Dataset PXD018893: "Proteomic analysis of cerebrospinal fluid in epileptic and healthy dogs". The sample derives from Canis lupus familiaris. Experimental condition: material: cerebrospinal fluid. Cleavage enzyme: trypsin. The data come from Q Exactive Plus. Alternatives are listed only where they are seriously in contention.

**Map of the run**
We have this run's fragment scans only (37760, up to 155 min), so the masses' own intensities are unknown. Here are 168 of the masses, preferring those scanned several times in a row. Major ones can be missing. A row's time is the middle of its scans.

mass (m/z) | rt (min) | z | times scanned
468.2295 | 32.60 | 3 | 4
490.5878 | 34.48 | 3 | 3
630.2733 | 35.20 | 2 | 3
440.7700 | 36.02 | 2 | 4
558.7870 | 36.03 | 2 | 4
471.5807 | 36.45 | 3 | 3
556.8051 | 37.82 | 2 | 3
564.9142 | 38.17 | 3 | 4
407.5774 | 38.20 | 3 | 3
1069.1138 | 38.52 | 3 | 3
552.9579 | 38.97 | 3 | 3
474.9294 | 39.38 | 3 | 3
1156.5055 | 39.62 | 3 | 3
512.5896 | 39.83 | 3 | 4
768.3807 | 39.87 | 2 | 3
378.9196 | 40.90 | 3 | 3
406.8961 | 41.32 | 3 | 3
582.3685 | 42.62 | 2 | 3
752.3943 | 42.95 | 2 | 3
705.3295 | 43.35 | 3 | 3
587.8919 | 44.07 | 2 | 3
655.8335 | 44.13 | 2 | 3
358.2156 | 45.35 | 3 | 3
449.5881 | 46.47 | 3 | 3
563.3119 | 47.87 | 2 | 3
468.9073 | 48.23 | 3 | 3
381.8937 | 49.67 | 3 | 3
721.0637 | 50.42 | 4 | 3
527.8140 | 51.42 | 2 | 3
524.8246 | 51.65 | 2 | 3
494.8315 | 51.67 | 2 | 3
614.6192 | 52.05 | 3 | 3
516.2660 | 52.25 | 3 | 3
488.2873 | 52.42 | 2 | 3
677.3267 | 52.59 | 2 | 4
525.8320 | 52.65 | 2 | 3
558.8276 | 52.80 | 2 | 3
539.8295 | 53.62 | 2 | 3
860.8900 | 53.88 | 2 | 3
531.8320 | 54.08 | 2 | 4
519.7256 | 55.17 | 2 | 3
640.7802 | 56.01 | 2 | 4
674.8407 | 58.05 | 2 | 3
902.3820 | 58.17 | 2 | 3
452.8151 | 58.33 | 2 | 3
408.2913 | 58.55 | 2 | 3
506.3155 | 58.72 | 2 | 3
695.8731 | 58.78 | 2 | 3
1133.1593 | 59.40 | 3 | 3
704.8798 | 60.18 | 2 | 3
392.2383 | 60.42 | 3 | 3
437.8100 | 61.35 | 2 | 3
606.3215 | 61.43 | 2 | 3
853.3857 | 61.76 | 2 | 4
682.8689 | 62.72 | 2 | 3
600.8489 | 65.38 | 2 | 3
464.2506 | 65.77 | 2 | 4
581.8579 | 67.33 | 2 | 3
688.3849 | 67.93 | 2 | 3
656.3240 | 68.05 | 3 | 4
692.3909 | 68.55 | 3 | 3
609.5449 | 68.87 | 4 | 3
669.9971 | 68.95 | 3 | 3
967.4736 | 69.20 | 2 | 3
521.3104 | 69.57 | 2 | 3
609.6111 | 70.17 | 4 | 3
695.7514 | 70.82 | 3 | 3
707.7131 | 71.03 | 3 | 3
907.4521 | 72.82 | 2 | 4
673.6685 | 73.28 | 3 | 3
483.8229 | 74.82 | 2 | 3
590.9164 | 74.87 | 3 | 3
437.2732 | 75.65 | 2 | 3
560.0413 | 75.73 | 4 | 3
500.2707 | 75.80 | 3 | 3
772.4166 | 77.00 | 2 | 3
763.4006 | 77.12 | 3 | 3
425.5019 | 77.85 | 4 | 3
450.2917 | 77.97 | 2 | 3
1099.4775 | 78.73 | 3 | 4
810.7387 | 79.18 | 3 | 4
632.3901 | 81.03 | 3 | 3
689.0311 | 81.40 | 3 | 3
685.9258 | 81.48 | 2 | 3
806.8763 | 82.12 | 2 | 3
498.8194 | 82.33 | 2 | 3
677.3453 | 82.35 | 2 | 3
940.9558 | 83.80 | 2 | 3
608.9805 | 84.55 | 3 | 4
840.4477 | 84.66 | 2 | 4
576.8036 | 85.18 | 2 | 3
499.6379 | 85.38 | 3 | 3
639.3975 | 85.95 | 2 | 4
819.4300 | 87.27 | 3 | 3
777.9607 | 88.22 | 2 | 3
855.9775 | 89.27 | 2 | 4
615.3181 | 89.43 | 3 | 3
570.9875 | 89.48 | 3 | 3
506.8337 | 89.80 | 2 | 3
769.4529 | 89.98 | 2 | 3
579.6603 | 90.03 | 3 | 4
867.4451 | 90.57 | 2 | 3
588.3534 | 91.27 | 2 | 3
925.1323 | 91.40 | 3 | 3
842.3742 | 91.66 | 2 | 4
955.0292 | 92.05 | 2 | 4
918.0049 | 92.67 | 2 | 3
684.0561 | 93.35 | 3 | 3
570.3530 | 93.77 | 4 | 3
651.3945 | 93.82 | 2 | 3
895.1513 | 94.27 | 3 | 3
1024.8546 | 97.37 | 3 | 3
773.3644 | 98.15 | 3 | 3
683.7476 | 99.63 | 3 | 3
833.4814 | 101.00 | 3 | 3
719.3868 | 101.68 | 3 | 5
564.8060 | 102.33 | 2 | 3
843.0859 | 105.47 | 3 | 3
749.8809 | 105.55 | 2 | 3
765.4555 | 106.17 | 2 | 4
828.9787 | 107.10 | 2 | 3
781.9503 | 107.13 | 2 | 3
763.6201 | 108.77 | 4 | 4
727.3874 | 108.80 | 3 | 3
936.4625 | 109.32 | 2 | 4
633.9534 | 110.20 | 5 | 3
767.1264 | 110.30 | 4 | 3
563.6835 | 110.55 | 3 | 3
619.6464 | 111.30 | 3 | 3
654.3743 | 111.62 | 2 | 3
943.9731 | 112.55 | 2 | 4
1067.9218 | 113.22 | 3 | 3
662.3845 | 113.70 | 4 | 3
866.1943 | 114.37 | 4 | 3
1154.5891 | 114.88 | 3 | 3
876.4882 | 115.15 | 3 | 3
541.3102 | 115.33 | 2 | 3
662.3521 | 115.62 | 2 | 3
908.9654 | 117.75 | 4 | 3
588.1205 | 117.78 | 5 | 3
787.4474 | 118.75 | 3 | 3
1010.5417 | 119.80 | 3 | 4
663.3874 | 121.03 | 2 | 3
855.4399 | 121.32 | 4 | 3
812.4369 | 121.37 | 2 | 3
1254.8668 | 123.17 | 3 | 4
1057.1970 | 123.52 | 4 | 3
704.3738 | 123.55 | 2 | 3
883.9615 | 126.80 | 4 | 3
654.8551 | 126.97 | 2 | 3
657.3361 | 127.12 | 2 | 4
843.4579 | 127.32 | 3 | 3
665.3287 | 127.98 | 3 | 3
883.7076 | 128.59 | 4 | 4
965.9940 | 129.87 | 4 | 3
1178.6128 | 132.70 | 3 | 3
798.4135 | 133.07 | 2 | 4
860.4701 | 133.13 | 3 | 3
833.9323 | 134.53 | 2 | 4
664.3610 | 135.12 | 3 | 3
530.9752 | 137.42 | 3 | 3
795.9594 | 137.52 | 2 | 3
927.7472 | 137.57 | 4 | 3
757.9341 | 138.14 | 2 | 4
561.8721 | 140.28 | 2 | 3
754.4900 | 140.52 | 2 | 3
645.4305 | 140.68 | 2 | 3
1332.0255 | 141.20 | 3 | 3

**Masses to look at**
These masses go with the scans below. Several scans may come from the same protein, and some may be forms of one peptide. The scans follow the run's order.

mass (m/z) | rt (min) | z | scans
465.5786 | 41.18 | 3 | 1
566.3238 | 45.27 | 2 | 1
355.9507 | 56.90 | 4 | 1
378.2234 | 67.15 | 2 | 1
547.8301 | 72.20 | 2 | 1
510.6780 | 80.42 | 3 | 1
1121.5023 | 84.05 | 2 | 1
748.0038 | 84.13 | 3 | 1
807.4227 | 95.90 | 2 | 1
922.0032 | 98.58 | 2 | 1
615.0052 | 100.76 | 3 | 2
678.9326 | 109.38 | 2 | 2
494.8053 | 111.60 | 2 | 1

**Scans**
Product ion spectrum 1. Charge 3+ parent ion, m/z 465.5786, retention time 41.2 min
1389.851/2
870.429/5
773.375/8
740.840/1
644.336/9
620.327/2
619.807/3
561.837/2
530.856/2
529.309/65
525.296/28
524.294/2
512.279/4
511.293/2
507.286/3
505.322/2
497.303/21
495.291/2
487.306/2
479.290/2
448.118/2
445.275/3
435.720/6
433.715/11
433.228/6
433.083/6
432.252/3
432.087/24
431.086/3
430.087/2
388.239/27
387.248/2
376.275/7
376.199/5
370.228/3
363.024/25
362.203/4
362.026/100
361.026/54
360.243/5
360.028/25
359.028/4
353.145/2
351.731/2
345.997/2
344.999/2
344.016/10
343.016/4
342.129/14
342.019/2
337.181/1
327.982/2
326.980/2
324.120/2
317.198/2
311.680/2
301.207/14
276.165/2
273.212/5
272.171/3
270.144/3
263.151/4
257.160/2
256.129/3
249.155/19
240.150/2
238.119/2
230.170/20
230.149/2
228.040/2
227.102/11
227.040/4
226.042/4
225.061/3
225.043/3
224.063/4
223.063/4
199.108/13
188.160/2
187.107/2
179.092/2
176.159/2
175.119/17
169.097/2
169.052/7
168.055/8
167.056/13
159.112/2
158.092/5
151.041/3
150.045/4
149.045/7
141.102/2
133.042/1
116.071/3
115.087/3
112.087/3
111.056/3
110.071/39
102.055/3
What each peak is: y1 at 175.12; y4 at 432.25; y5 at 529.31; y6 at 644.34; y7 at 773.38; y8 at 870.43; y8++ at 435.72; b1 at 301.21; b2 at 388.24; b3 at 525.30; b3++ at 263.15; b4++ at 311.68; b5++ at 376.20; b6++ at 433.72; y1-NH3 at 158.09; y2-NH3 at 257.16; y5-H2O at 511.29; y5-NH3 at 512.28; b2-H2O at 370.23; b3-H2O at 507.29; a1 at 273.21; a2 at 360.24; a3 at 497.30; internal PAS-H2O at 238.12; internal PAS at 256.13; internal PED-H2O at 324.12; internal PED at 342.13; imm(E) at 102.06; imm(H) at 110.07; imm(R-NH3) at 112.09; whole tag at 230.17
Candidates, best first:
1. [+229.1629]-ASHPEDPASVR: 99%

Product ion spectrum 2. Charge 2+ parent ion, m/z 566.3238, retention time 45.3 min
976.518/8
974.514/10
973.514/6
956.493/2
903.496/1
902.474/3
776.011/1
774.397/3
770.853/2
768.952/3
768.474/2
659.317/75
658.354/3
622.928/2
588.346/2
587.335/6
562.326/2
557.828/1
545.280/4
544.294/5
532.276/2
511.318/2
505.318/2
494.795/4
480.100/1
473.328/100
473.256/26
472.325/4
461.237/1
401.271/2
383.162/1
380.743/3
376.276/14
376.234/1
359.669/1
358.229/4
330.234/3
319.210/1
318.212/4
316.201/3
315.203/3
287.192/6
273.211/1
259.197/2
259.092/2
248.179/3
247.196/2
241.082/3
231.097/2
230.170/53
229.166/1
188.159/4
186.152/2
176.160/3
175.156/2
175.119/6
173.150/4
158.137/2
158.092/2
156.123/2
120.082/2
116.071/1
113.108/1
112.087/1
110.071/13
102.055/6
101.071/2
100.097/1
What each peak is: y1 at 376.28; y2 at 473.33; b1 at 287.19; b2 at 358.23; b3 at 473.26; b4 at 544.29; b5 at 659.32; a1 at 259.20; a2 at 330.23; whole tag at 230.17
Candidates, best first:
1. [+229.1629]-GADADPK[+229.1629]: 98%

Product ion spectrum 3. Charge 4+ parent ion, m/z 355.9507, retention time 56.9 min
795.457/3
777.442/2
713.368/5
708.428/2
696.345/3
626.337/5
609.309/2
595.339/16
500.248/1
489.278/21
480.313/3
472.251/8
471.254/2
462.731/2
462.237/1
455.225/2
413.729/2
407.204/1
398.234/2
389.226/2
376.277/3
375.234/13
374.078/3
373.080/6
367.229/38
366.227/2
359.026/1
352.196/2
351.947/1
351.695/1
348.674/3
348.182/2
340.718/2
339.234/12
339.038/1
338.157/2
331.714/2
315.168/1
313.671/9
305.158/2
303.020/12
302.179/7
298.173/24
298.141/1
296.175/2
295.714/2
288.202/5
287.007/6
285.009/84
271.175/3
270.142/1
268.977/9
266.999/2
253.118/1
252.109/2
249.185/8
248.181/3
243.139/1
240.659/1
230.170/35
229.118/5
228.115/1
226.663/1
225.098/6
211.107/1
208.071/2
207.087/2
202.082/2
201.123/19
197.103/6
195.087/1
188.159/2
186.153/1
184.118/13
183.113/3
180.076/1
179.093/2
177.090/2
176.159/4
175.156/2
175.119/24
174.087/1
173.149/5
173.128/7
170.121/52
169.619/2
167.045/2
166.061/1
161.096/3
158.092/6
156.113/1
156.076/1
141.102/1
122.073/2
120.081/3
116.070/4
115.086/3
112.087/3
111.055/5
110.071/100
What each peak is: y1 at 175.12; y2 at 288.20; y3 at 375.23; y4 at 489.28; y5 at 626.34; y5++ at 313.67; y6 at 713.37; y7++ at 413.73; y9+++ at 352.20; b1 at 367.23; b1++ at 184.12; b2 at 480.31; b2++ at 240.66; b3 at 595.34; b3++ at 298.17; b4 at 708.43; b5 at 795.46; b5++ at 398.23; y1-NH3 at 158.09; y2-NH3 at 271.18; y4-NH3 at 472.25; y5-NH3 at 609.31; y5-NH3++ at 305.16; y6-NH3 at 696.35; y6-H2O++ at 348.18; y6-NH3++ at 348.67; y8-H2O++ at 462.24; y8-NH3++ at 462.73; b5-H2O at 777.44; b5-H2O++ at 389.23; a1 at 339.23; precursor-NH3++++ at 351.70; internal LS-CO at 173.13; internal NS-CO at 174.09; internal LS-H2O at 183.11; internal SH-CO at 197.10; internal LS at 201.12; internal NS at 202.08; internal SH-H2O at 207.09; internal SH at 225.10; internal LD at 229.12; internal HN at 252.11; internal NSL at 315.17; imm(H) at 110.07; imm(R-NH3) at 112.09; whole tag at 230.17; precursor-NH3++++ M+1 at 351.95
Candidates, best first:
1. [+229.1629]-HLDLSHNSLR: 99%

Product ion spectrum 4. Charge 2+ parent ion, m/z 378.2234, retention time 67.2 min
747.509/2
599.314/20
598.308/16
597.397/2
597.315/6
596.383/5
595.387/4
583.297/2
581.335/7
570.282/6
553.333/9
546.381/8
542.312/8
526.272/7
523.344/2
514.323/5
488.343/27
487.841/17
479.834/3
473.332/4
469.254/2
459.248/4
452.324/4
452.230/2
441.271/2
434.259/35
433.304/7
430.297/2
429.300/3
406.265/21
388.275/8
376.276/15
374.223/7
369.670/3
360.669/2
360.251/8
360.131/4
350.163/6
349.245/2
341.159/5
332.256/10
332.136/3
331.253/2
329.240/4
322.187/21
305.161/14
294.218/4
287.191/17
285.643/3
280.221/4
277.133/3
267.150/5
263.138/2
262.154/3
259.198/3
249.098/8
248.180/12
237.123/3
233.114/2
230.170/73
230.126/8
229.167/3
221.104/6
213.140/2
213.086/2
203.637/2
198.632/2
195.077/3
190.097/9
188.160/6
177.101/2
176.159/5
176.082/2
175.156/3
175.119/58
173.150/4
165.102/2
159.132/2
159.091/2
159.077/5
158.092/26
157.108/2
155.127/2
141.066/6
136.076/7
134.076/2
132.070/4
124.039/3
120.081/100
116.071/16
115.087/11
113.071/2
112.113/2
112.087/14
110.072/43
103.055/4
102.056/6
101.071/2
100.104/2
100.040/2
What each peak is: no assignments
Candidates, best first: unknown

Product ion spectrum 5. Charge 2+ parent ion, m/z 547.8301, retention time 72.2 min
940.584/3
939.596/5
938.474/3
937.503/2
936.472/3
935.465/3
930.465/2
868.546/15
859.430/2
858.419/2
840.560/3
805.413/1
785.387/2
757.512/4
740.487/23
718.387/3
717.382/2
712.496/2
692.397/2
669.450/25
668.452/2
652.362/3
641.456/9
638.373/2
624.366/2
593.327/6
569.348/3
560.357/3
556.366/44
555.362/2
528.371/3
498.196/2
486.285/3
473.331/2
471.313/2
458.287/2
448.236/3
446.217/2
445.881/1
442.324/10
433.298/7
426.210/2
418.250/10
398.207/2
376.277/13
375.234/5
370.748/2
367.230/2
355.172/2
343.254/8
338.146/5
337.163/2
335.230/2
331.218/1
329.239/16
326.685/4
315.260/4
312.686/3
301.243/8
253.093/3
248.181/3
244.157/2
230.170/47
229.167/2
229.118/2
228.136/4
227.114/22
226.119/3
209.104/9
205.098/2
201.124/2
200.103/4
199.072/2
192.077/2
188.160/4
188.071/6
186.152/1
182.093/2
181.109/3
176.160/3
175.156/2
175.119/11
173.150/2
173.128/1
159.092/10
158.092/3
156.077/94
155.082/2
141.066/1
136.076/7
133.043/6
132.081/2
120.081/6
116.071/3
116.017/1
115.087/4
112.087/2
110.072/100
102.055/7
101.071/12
What each peak is: y1 at 156.08; y2 at 227.11; y3 at 355.17; y4 at 426.21; b1 at 329.24; b2 at 442.32; b3 at 556.37; b4 at 669.45; b5 at 740.49; b6 at 868.55; y2-H2O at 209.10; y3-H2O at 337.16; y3-NH3 at 338.15; y4-NH3++ at 205.10; a1 at 301.24; a3 at 528.37; a4 at 641.46; a5 at 712.50; internal AQ at 200.10; internal LN at 228.14; imm(Q) at 101.07; imm(H) at 110.07; whole tag at 230.17
Candidates, best first:
1. [+229.1629]-VLNIAQAH: 99%

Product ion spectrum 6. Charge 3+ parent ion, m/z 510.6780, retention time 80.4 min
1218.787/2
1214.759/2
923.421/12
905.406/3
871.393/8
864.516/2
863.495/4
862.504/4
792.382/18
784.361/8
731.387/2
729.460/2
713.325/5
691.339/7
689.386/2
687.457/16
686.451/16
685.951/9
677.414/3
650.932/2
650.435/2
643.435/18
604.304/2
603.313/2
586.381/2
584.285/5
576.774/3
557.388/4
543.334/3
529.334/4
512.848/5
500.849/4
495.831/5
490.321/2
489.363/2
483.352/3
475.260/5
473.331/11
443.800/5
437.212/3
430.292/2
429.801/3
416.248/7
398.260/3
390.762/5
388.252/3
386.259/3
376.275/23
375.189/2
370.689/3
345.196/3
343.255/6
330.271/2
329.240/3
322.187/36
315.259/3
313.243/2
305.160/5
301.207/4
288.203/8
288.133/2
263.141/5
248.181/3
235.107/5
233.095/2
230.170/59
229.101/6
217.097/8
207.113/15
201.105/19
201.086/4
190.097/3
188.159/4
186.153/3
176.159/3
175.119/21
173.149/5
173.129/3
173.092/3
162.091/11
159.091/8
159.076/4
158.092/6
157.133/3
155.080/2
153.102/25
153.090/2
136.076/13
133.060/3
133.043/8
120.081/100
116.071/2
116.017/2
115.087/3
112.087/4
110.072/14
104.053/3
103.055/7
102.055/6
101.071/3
What each peak is: y1 at 376.28; y2 at 489.36; y4 at 643.44; y5++ at 500.85; y6++ at 557.39; b1 at 416.25; b2 at 529.33; b3++ at 443.80; a1 at 388.25; imm(W) at 159.09; whole tag at 230.17
Candidates, best first:
1. [+229.1629]-WLK[+229.1629]PGLK[+229.1629] picked at isotope +1: 65%

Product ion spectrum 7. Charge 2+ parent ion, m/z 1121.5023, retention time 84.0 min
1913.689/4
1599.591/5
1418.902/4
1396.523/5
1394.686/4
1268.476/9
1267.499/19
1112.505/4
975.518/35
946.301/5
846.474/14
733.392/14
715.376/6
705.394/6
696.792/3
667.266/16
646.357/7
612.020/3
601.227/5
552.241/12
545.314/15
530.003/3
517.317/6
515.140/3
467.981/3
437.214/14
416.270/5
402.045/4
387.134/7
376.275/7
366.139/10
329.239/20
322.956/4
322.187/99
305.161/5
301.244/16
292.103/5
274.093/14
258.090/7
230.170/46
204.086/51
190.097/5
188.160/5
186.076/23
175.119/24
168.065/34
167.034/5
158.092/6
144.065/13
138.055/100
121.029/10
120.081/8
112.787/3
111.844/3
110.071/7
What each peak is: y1 at 175.12; y2 at 322.19; y3 at 437.21; y4 at 552.24; y5 at 667.27; y10 at 1267.50; y11 at 1396.52; b1 at 329.24; b2 at 416.27; b3 at 545.31; b4 at 646.36; b5 at 733.39; b6 at 846.47; b7 at 975.52; y1-NH3 at 158.09; y2-NH3 at 305.16; b5-H2O at 715.38; a1 at 301.24; a3 at 517.32; a5 at 705.39; precursor-H2O++ at 1112.51; internal PC[+57.0215] at 258.09; internal EPC[+57.0215] at 387.13; internal PC[+57.0215]EVD at 601.23; imm(F) at 120.08; whole tag at 230.17
Candidates, best first:
1. [+229.1629]-VSETSLEPC[+57.0215]EVDDDDFR: 99%

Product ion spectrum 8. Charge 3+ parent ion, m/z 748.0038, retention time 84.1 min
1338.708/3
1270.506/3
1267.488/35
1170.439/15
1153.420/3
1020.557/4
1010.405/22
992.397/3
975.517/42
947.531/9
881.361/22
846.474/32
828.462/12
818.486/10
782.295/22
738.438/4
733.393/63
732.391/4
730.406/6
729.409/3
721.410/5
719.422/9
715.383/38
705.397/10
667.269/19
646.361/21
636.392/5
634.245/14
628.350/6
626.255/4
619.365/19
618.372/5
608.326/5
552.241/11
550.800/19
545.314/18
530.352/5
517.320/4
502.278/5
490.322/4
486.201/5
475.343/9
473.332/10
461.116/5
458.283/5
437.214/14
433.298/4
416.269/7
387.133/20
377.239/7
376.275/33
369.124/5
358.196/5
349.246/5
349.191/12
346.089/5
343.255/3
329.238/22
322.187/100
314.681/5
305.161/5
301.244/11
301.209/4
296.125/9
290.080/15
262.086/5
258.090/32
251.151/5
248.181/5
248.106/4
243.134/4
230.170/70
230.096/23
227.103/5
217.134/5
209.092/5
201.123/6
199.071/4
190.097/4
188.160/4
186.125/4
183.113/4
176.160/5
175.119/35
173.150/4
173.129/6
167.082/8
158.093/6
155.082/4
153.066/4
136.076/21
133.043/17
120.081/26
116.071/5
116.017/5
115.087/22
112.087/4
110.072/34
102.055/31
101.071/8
Same neutral mass as scan 7, in a different charge state and at about the same time. Recurring here: that scan's b6, b7, y1, y2, y3, y4, y5 and y10.
What each peak is: y1 at 175.12; y2 at 322.19; y3 at 437.21; y4 at 552.24; y5 at 667.27; y6 at 782.30; y7 at 881.36; y8 at 1010.41; y9 at 1170.44; y10 at 1267.49; y10++ at 634.25; b1 at 329.24; b2 at 416.27; b3 at 545.31; b4 at 646.36; b5 at 733.39; b6 at 846.47; b7 at 975.52; y1-NH3 at 158.09; y2-NH3 at 305.16; y8-H2O at 992.40; y9-NH3 at 1153.42; b4-H2O at 628.35; b5-H2O at 715.38; b6-H2O at 828.46; a1 at 301.24; a3 at 517.32; a5 at 705.40; a6 at 818.49; a7 at 947.53; internal SL-CO at 173.13; internal SL-H2O at 183.11; internal SL at 201.12; internal EP-H2O at 209.09; internal EP at 227.10; internal PC[+57.0215]-CO at 230.10; internal LE at 243.13; internal PC[+57.0215] at 258.09; internal C[+57.0215]E-CO at 262.09; internal C[+57.0215]E at 290.08; internal DDD at 346.09; internal EPC[+57.0215]-H2O at 369.12; internal EPC[+57.0215] at 387.13; internal DDDD at 461.12; internal PC[+57.0215]EV at 486.20; imm(E) at 102.06; imm(R-NH3) at 112.09; imm(F) at 120.08; imm(C(cam)) at 133.04; whole tag at 230.17
Candidates, best first:
1. [+229.1629]-VSETSLEPC[+57.0215]EVDDDDFR: 99%

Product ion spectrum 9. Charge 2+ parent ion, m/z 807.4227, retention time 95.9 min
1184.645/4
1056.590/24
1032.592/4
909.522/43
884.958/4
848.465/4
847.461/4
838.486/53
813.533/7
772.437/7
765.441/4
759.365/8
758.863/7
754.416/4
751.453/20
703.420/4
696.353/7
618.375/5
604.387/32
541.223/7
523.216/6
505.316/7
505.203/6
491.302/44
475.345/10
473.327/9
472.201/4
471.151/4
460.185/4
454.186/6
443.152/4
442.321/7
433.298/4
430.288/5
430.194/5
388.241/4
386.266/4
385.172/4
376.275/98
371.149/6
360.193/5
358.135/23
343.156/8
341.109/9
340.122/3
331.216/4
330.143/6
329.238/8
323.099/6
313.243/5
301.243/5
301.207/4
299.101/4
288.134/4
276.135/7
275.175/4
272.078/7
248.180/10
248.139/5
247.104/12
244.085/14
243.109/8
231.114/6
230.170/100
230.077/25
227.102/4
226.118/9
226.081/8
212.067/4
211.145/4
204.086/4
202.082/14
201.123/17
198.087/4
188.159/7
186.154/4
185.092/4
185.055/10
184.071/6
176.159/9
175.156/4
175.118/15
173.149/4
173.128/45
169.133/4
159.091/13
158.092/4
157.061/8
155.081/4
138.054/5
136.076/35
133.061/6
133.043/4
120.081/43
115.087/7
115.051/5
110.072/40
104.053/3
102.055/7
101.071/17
What each peak is: y1 at 376.28; y2 at 491.30; y3 at 604.39; y4 at 751.45; y5 at 838.49; y6 at 909.52; y7 at 1056.59; y8 at 1184.65; b2 at 201.12; b4 at 430.19; b5-NH3 at 541.22; a2 at 173.13; internal NDQ at 358.14; internal NDQF at 505.20; imm(Q) at 101.07; imm(F) at 120.08; whole tag at 230.17
Candidates, best first:
1. SLNDQFASFIDK[+229.1629]: 99%

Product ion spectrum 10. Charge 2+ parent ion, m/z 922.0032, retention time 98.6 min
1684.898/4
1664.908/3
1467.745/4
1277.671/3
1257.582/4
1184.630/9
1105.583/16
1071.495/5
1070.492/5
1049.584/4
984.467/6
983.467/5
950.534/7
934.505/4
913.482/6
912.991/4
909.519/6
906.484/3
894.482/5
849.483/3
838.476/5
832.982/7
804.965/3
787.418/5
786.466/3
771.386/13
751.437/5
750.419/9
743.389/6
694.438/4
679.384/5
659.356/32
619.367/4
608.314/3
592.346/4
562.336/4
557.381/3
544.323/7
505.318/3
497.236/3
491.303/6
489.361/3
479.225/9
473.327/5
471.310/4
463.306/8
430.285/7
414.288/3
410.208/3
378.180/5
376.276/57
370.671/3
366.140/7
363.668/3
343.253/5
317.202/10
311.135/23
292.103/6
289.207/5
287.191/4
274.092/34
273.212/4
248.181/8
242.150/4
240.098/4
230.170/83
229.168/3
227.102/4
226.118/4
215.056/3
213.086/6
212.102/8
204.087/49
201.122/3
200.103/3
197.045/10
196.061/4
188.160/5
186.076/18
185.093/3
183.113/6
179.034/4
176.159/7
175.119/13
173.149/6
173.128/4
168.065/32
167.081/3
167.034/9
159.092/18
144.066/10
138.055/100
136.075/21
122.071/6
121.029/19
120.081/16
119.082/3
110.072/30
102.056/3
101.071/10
Compared with scan 9, this peptide measures about 229.16 Da heavier. The peaks in common include that scan's y1, y2, y5, y6 and y8. Shifted by that mass: scan 9's b2 to 430.29, b4 to 659.36.
What each peak is: y1 at 376.28; y2 at 491.30; y5 at 838.48; y6 at 909.52; y8 at 1184.63; b1 at 317.20; b2 at 430.29; b3 at 544.32; b4 at 659.36; b5 at 787.42; b11 at 1467.75; a1 at 289.21; precursor-H2O++ at 912.99; precursor-NH3++ at 913.48; imm(Q) at 101.07; imm(F) at 120.08; whole tag at 230.17
Candidates, best first:
1. [+229.1629]-SLNDQFASFIDK[+229.1629]: 99%

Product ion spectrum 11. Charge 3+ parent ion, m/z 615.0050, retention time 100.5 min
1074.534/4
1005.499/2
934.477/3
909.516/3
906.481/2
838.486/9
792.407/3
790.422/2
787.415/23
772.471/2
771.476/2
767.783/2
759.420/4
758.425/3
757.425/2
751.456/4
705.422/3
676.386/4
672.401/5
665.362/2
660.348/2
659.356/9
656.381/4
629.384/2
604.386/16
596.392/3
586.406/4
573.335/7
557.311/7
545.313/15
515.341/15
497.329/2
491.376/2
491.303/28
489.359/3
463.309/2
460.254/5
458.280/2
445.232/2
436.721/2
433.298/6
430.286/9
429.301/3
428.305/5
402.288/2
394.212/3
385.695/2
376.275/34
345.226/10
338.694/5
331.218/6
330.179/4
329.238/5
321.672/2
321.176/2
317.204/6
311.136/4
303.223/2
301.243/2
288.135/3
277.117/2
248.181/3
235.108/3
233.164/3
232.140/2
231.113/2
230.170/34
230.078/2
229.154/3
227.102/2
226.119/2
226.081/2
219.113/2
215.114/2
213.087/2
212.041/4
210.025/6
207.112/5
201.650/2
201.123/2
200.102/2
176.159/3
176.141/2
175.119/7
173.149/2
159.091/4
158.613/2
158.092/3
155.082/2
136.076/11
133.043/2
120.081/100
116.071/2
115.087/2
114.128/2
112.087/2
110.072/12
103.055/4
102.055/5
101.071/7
The same neutral mass as scan 10, in a different charge state, but 2 min later. Shared peaks include that scan's b1, b2, b4, b5, y1, y2, y5 and y6.
What each peak is: y1 at 376.28; y2 at 491.30; y3 at 604.39; y4 at 751.46; y5 at 838.49; y6 at 909.52; b1 at 317.20; b2 at 430.29; b4 at 659.36; b5 at 787.42; b6 at 934.48; b8-H2O at 1074.53; a2 at 402.29; a5 at 759.42; internal SF-CO at 207.11; internal FA at 219.11; internal ND at 230.08; internal SF at 235.11; imm(Q) at 101.07; imm(F) at 120.08; whole tag at 230.17
Candidates, best first:
1. [+229.1629]-SLNDQFASFIDK[+229.1629]: 98%

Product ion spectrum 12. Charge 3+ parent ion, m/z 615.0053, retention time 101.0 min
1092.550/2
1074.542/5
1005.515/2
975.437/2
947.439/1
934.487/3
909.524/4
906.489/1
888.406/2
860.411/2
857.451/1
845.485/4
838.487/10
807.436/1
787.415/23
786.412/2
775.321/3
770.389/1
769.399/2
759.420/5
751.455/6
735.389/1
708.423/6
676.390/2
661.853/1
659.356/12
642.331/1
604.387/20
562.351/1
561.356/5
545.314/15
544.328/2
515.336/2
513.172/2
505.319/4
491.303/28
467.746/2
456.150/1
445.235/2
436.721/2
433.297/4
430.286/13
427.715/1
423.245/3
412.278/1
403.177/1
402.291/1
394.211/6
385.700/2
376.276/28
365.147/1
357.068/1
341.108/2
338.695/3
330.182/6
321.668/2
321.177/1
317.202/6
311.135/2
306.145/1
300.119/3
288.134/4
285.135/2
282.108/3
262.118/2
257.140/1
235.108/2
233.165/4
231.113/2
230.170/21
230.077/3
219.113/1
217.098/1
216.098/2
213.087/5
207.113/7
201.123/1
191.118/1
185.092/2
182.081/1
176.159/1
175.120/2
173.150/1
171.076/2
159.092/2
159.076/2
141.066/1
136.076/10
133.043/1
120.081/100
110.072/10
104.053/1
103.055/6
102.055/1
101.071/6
The same precursor as scan 11. The peaks in common include scan 11's b5, b6, y1, y2, y3, y4, y5 and y6.
What each peak is: y1 at 376.28; y2 at 491.30; y3 at 604.39; y4 at 751.46; y5 at 838.49; y6 at 909.52; b1 at 317.20; b2 at 430.29; b3 at 544.33; b4 at 659.36; b5 at 787.42; b6 at 934.49; b7 at 1005.52; b8 at 1092.55; b2-H2O at 412.28; b4-NH3 at 642.33; b5-H2O at 769.40; b5-NH3 at 770.39; b8-H2O at 1074.54; a2 at 402.29; a5 at 759.42; a6 at 906.49; internal AS-H2O at 141.07; internal AS at 159.08; internal FA-CO at 191.12; internal SF-CO at 207.11; internal SF-H2O at 217.10; internal FA at 219.11; internal ND at 230.08; internal SF at 235.11; internal FAS-H2O at 288.13; internal FAS at 306.15; imm(Q) at 101.07; imm(F) at 120.08; whole tag at 230.17
Candidates, best first:
1. [+229.1629]-SLNDQFASFIDK[+229.1629]: 99%

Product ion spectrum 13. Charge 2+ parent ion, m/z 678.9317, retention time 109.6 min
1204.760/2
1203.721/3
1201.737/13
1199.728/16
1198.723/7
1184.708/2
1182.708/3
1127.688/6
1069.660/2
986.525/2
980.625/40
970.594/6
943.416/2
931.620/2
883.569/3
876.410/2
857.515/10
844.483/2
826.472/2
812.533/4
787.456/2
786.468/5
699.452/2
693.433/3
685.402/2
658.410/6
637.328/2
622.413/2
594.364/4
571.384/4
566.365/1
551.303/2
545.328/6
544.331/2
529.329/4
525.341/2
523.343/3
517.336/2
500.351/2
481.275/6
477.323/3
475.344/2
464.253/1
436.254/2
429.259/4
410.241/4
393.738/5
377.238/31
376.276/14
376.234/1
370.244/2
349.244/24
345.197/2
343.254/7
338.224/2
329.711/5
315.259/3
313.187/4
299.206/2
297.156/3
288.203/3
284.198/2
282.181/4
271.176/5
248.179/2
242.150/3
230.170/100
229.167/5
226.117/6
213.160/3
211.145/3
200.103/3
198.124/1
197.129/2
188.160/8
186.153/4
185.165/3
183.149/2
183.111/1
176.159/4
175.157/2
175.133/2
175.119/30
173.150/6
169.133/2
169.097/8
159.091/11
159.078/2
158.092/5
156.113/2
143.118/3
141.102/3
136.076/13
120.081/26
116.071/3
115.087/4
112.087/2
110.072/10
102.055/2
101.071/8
What each peak is: y1 at 175.12; y2 at 288.20; y4 at 500.35; y5 at 571.38; y6 at 699.45; y7 at 812.53; y8 at 883.57; y9 at 980.63; b1 at 377.24; b3 at 545.33; b4 at 658.41; b5 at 786.47; b6 at 857.52; b7 at 970.59; b8 at 1069.66; y1-NH3 at 158.09; y2-NH3 at 271.18; y3-NH3 at 370.24; a1 at 349.24; a3 at 517.34; internal PAL at 282.18; internal ALV at 284.20; internal ALQ at 313.19; internal PALQ at 410.24; internal PALQA at 481.28; internal PALQAL at 594.36; imm(Q) at 101.07; imm(R-NH3) at 112.09; imm(F) at 120.08; whole tag at 230.17
Candidates, best first:
1. [+229.1629]-FPALQALVLR: 99%

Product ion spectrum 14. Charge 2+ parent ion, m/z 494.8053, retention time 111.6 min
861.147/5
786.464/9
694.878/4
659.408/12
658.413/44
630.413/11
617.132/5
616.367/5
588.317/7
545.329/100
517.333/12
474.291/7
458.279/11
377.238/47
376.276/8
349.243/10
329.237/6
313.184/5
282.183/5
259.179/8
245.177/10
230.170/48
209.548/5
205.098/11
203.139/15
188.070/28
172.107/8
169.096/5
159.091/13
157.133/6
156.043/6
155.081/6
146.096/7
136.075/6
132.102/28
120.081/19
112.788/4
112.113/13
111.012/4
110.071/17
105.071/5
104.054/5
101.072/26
Compared with scan 13, the neutral mass is about 368.25 Da lighter. Recurring here: that scan's b1, b3, b4 and b5. Moved by the same mass: scan 13's y4 to 132.10 (y1 here).
What each peak is: y1 at 132.10; y2 at 203.14; b1 at 377.24; b2 at 474.29; b3 at 545.33; b4 at 658.41; b5 at 786.46; y3-H2O at 313.18; a1 at 349.24; a3 at 517.33; a4 at 630.41; internal PA at 169.10; imm(Q) at 101.07; imm(F) at 120.08; whole tag at 230.17
Candidates, best first:
1. [+229.1629]-FPALQAL: 98%

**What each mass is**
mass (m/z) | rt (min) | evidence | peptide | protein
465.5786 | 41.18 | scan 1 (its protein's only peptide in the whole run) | [+229.1629]-ASHPEDPASVR | DPP7 (rests on one peptide)
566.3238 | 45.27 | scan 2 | [+229.1629]-GADADPK[+229.1629] | CD14
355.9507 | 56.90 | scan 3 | [+229.1629]-HLDLSHNSLR | CD14
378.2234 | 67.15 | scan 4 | unlabelled | -
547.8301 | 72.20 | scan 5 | [+229.1629]-VLNIAQAH | CD14
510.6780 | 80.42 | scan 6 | [+229.1629]-WLK[+229.1629]PGLK[+229.1629] picked at isotope +1 (uncertain) | CD14, if the peptide is right
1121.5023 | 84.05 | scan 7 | [+229.1629]-VSETSLEPC[+57.0215]EVDDDDFR | CD14
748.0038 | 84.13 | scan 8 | [+229.1629]-VSETSLEPC[+57.0215]EVDDDDFR | CD14
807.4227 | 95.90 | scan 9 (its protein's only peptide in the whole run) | SLNDQFASFIDK[+229.1629] | KRT4 (or a close relative) (rests on one peptide)
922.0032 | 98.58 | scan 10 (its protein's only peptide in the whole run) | [+229.1629]-SLNDQFASFIDK[+229.1629] | KRT4 (or a close relative) (rests on one peptide)
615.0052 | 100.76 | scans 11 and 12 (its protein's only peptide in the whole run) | [+229.1629]-SLNDQFASFIDK[+229.1629] | KRT4 (or a close relative) (rests on one peptide)
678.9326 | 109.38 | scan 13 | [+229.1629]-FPALQALVLR | CD14
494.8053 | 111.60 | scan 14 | [+229.1629]-FPALQAL | CD14

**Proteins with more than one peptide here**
- Scans 2, 3, 5, 7, 8, 13 and 14: 6 peptides of Monocyte differentiation antigen CD14 (CD14, A0A8C0RD82). These scans cover residues 18-34, 73-79, 173-180, 220-229 and 252-261 of its 373 residues. Scan 6 may belong here too.